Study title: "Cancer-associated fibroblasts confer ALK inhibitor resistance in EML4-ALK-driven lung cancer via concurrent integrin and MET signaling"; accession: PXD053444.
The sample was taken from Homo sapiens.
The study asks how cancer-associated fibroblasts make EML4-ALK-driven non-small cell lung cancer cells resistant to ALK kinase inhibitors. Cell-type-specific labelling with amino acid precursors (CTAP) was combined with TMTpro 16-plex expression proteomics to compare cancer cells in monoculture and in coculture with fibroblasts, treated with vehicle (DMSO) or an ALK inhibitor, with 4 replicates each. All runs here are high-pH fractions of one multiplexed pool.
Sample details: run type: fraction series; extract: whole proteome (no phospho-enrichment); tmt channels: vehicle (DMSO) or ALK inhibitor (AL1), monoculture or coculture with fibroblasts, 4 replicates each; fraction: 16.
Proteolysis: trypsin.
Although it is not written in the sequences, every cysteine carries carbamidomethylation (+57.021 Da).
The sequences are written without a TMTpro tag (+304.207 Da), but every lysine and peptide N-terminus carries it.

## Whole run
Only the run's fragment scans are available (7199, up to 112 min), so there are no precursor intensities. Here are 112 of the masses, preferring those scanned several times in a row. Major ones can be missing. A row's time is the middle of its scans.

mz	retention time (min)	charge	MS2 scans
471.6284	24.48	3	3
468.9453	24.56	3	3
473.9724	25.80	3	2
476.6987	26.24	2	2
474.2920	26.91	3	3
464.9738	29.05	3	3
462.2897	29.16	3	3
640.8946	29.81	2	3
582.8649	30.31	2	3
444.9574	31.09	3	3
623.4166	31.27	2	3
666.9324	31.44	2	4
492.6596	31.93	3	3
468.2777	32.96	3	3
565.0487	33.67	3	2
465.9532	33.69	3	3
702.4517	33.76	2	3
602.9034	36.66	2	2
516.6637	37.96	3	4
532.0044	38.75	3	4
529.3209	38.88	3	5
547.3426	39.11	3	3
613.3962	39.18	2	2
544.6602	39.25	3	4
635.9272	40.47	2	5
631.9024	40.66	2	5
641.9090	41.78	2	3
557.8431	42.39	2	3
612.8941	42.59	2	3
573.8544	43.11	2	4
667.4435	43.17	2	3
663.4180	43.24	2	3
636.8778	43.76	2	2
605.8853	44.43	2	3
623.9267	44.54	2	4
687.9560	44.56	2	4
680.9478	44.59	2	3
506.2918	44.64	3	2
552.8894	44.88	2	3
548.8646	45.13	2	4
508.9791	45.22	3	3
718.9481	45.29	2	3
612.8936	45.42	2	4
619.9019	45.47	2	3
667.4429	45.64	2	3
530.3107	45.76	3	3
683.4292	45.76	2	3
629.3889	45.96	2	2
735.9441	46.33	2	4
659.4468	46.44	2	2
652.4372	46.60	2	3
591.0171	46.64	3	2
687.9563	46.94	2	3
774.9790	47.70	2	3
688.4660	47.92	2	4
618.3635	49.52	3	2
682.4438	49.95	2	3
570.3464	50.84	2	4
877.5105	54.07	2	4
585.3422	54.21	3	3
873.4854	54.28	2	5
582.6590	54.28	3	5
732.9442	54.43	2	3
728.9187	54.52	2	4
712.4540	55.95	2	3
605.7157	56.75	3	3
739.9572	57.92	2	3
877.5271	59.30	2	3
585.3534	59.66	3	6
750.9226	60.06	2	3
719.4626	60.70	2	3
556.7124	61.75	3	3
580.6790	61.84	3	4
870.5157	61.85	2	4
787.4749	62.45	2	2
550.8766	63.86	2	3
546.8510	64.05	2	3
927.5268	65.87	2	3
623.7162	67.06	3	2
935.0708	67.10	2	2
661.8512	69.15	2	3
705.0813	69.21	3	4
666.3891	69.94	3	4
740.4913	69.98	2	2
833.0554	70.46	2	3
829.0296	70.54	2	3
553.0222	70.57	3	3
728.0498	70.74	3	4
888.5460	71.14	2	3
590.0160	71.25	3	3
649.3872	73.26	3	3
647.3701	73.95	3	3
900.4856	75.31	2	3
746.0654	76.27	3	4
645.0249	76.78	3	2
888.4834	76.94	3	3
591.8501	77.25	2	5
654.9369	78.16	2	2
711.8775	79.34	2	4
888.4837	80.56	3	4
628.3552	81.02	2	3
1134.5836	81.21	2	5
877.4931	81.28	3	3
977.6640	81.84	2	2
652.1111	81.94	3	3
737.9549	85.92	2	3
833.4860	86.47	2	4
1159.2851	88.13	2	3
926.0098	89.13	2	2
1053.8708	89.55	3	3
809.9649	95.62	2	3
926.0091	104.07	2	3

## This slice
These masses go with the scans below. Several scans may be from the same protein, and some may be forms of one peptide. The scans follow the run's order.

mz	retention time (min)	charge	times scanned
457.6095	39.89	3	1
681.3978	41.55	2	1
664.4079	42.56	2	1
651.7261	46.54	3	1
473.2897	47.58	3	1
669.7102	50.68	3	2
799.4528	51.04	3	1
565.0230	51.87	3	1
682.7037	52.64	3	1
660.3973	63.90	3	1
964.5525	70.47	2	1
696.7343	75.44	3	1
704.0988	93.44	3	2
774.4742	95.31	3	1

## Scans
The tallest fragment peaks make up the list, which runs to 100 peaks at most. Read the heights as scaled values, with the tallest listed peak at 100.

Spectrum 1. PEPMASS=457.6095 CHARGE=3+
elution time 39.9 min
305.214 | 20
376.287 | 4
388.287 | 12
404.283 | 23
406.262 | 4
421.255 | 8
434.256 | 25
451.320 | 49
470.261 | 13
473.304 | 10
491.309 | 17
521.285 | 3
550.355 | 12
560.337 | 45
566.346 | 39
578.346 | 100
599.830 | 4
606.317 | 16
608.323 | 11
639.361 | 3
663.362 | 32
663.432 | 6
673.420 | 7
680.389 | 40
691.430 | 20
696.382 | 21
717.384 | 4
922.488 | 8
Candidate: VSSINDK 99%
From: Unconventional myosin-Ic (MYO1C, O00159)
Peak identities:
ion	m/z
y1	451.320
y2	566.346
y3	680.389
b1	404.283
b3	578.346
b4	691.430
y3-NH3	663.362
b2-H2O	473.304
b3-H2O	560.337
b4-H2O	673.420
a1	376.287
a3	550.355
a4	663.432
cleaved tag	305.214

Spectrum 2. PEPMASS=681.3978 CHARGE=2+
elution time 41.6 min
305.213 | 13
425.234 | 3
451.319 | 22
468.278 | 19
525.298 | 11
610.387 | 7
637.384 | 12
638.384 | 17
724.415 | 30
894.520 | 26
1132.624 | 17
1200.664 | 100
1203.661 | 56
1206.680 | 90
Candidate: YGISGEK 99%
From: Chloride channel CLIC-like protein 1 (CLCC1, Q96S66)
Peak identities:
ion	m/z
y1	451.319
y3	637.384
y4	724.415
y6	894.520
b1	468.278
b2	525.298
b3	638.384
a3	610.387
cleaved tag	305.213

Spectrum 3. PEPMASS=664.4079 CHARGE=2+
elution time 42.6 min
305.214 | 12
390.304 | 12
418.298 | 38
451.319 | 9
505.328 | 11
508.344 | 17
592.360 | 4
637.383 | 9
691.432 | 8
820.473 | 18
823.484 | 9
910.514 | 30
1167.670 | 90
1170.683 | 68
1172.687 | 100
Candidate: ISSVEGK 99%
From: Protein O-mannosyl-transferase TMTC3 (TMTC3, Q6ZXV5)
Peak identities:
ion	m/z
y1	451.319
y2	508.344
y3	637.383
y5	823.484
y6	910.514
b1	418.298
b2	505.328
b3	592.360
b4	691.432
b5	820.473
a1	390.304
cleaved tag	305.214

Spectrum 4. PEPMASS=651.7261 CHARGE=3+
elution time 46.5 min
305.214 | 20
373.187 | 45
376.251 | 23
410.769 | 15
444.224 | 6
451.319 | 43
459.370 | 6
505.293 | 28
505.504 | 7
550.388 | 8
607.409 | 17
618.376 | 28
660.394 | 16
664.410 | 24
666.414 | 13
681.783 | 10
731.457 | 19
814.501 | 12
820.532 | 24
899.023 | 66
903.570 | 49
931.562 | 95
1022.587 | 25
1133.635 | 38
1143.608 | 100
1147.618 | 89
Candidate: AEIITVSDGRGVK 99%
From: Vacuolar protein-sorting-associated protein 25 (VPS25, Q9BRG1)
Peak identities:
ion	m/z
y1	451.319
y2	550.388
y3	607.409
y5	820.532
y5++	410.769
y7	1022.587
b1	376.251
b2	505.293
b3	618.376
b4	731.457
b8	1133.635
b5-H2O	814.501
cleaved tag	305.214

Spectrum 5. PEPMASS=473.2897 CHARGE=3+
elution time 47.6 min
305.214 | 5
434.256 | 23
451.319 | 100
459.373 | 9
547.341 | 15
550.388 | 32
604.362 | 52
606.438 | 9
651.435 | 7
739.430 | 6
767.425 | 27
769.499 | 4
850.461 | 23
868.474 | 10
Candidate: ELGYTVK 99%
From: Alpha-2-macroglobulin receptor-associated protein (LRPAP1, P30533)
Peak identities:
ion	m/z
y1	451.319
y2	550.388
y3	651.435
b1	434.256
b2	547.341
b3	604.362
b4	767.425
b5	868.474
b5-H2O	850.461
a4	739.430
cleaved tag	305.214

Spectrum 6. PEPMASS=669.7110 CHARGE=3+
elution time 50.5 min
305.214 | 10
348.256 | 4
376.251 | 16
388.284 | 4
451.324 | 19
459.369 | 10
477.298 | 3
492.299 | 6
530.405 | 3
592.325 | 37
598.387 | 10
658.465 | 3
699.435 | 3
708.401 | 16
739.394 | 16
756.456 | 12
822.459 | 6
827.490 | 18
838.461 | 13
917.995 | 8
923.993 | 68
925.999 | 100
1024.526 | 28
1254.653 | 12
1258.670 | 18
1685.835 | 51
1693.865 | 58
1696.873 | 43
Candidate: ATDFVADRAGTFK 99%
From: Isocitrate dehydrogenase [NADP], mitochondrial (IDH2, P48735)
Peak identities:
ion	m/z
y2	598.387
y3	699.435
y4	756.456
y5	827.490
y6++	492.299
y10++	708.401
b1	376.251
b2	477.298
b3	592.325
b4	739.394
b5	838.461
b7	1024.526
a1	348.256
cleaved tag	305.214

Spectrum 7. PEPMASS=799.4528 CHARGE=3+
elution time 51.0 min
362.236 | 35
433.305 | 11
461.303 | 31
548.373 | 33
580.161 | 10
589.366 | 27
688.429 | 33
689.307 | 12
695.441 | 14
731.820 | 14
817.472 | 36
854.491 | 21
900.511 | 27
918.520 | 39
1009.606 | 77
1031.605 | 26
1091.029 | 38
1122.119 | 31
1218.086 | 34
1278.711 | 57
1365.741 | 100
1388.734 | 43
Candidate: GVQVETISPGDGRTFPK 99%
From: Peptidyl-prolyl cis-trans isomerase FKBP1A (FKBP1A, P62942)
Peak identities:
ion	m/z
y2	548.373
y3	695.441
y6	1009.606
y9	1278.711
y10	1365.741
b1	362.236
b2	461.303
b3	589.366
b4	688.429
b5	817.472
b6	918.520
b7	1031.605
b6-H2O	900.511
a2	433.305

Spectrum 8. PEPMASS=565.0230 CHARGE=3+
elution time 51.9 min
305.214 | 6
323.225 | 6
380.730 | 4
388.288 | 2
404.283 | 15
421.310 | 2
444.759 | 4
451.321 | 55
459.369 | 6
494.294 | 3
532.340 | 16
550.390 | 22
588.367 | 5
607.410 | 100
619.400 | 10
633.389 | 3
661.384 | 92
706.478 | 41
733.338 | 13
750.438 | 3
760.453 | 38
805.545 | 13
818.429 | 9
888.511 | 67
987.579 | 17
Candidate: VQEVQVVGVK 99%
From: Medium-chain acyl-CoA ligase ACSF2, mitochondrial (ACSF2, Q96CM8)
Peak identities:
ion	m/z
y1	451.321
y2	550.390
y3	607.410
y4	706.478
y5	805.545
b1	404.283
b2	532.340
b3	661.384
b4	760.453
b5	888.511
b6	987.579
a3	633.389
cleaved tag	305.214

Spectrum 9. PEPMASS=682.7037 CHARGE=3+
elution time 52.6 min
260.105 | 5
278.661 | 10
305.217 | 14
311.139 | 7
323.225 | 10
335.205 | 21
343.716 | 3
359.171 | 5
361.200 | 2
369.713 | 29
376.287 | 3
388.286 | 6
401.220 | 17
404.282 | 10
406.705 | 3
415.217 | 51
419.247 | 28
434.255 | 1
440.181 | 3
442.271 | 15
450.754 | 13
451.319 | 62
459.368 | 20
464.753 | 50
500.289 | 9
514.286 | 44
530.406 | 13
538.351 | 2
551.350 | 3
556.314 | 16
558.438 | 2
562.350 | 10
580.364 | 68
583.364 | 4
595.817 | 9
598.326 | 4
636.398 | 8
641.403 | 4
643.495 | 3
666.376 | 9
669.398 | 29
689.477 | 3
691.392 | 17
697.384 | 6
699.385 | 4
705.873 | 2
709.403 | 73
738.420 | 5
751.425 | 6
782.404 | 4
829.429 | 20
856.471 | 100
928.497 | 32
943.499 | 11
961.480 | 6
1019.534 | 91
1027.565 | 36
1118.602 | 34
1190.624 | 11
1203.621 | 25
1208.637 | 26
Candidate: HNLCVVYFEEK 99%
From: Protein O-mannosyl-transferase TMTC3 (TMTC3, Q6ZXV5)
Peak identities:
ion	m/z
y1	451.319
y2	580.364
y3	709.403
y4	856.471
y5	1019.534
y6	1118.602
b1	442.271
b2	556.314
b2++	278.661
b3	669.398
b3++	335.205
b4	829.429
b4++	415.217
b5	928.497
b5++	464.753
b6	1027.565
b6++	514.286
b7	1190.624
b7++	595.817
y2-H2O	562.350
y3-H2O	691.392
b4-NH3++	406.705
a3	641.403
internal CV	260.105
internal YF	311.139
internal CVV	359.171
internal YFE	440.181

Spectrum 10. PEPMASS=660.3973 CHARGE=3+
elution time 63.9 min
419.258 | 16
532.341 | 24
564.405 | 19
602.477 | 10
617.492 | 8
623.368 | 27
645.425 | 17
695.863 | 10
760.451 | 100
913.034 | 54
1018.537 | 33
Candidate: NLLDEELQRLK 99%
From: Plectin (PLEC, Q15149)
Peak identities:
ion	m/z
y2	564.405
b1	419.258
b2	532.341
b3	645.425
b4	760.451
b6	1018.537

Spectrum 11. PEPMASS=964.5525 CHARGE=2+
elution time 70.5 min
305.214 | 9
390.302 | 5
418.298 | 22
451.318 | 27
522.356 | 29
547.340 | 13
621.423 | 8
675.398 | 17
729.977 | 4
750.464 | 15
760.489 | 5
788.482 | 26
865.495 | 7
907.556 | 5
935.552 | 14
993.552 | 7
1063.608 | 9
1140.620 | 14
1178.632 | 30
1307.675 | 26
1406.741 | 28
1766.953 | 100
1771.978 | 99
Candidate: LEQLFQDEVAK 99%
From: Plectin (PLEC, Q15149)
Peak identities:
ion	m/z
y1	451.318
y2	522.356
y3	621.423
y4	750.464
y5	865.495
y6	993.552
y7	1140.620
b1	418.298
b2	547.340
b3	675.398
b4	788.482
b5	935.552
b6	1063.608
b7	1178.632
b8	1307.675
b9	1406.741
a1	390.302
a4	760.489
a5	907.556
cleaved tag	305.214

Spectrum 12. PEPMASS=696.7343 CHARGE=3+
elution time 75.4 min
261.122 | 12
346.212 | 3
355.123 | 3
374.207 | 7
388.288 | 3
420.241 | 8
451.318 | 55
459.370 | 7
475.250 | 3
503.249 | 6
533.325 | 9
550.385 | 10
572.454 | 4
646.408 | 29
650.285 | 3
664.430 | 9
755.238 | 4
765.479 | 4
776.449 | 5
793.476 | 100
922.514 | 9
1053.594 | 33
Candidate: DILFPYIEENVK 99%
From: Enolase-phosphatase E1 (ENOPH1, Q9UHY7)
Peak identities:
ion	m/z
y1	451.318
y2	550.385
y3	664.430
y5	922.514
b1	420.241
b2	533.325
b3	646.408
b4	793.476
b6	1053.594
y4-NH3	776.449
a4	765.479
internal PY	261.122
internal PYI	374.207
internal PYIE	503.249

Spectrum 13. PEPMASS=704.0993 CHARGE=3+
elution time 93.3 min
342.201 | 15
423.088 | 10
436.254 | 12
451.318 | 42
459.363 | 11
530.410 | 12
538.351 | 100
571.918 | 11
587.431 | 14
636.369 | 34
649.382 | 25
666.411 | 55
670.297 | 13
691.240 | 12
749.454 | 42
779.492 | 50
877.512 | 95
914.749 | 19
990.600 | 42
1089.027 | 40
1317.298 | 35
Candidate: MSLLQLVEILQSK 99%
From: Unconventional myosin-Ic (MYO1C, O00159)
Peak identities:
ion	m/z
y1	451.318
y2	538.351
y3	666.411
y4	779.492
b1	436.254
b3	636.369
b4	749.454
b5	877.512
b6	990.600
y3-NH3	649.382
internal LVE	342.201

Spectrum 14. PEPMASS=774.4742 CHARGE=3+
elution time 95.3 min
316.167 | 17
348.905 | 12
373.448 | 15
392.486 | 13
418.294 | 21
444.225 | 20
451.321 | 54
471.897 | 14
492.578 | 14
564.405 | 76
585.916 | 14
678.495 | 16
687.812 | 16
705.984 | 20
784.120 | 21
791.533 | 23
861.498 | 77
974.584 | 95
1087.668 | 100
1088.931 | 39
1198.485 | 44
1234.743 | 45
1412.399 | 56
Candidate: ITLNDLIPAFQNLLK 99%
From: Serine/threonine-protein phosphatase 2A 65 kDa regulatory subunit A beta isoform (PPP2R1B, P30154)
Peak identities:
ion	m/z
y1	451.321
y2	564.405
y4	791.533
y8	1234.743
b1	418.294
b5	861.498
b6	974.584
b7	1087.668
internal PAF	316.167
internal PAFQ	444.225

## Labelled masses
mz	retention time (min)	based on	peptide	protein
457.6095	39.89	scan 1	VSSINDK	MYO1C
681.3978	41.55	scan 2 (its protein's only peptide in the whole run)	YGISGEK	CLCC1 (rests on one peptide)
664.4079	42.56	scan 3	ISSVEGK	TMTC3
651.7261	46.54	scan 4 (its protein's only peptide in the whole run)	AEIITVSDGRGVK	VPS25 (rests on one peptide)
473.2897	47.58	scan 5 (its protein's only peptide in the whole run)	ELGYTVK	LRPAP1 (rests on one peptide)
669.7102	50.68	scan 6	ATDFVADRAGTFK	IDH2
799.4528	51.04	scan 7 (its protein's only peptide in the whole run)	GVQVETISPGDGRTFPK	FKBP1A (rests on one peptide)
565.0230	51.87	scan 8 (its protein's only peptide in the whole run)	VQEVQVVGVK	ACSF2 (rests on one peptide)
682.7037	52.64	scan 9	HNLCVVYFEEK	TMTC3
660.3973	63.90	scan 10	NLLDEELQRLK	PLEC
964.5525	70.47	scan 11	LEQLFQDEVAK	PLEC
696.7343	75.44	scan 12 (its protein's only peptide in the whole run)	DILFPYIEENVK	ENOPH1 (rests on one peptide)
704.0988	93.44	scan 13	MSLLQLVEILQSK	MYO1C
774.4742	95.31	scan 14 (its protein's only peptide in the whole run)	ITLNDLIPAFQNLLK	PPP2R1B (rests on one peptide)

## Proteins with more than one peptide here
- Scans 1 and 13: 2 peptides of Unconventional myosin-Ic (MYO1C, O00159). These scans cover residues 275-281 and 606-618 of its 1063 residues.
- Scans 3 and 9: 2 peptides of Protein O-mannosyl-transferase TMTC3 (TMTC3, Q6ZXV5). These scans cover residues 776-786 and 834-840 of its 915 residues.
- Scans 10 and 11: 2 peptides of Plectin (PLEC, Q15149). These scans cover residues 2340-2350 and 2653-2663 of its 4684 residues.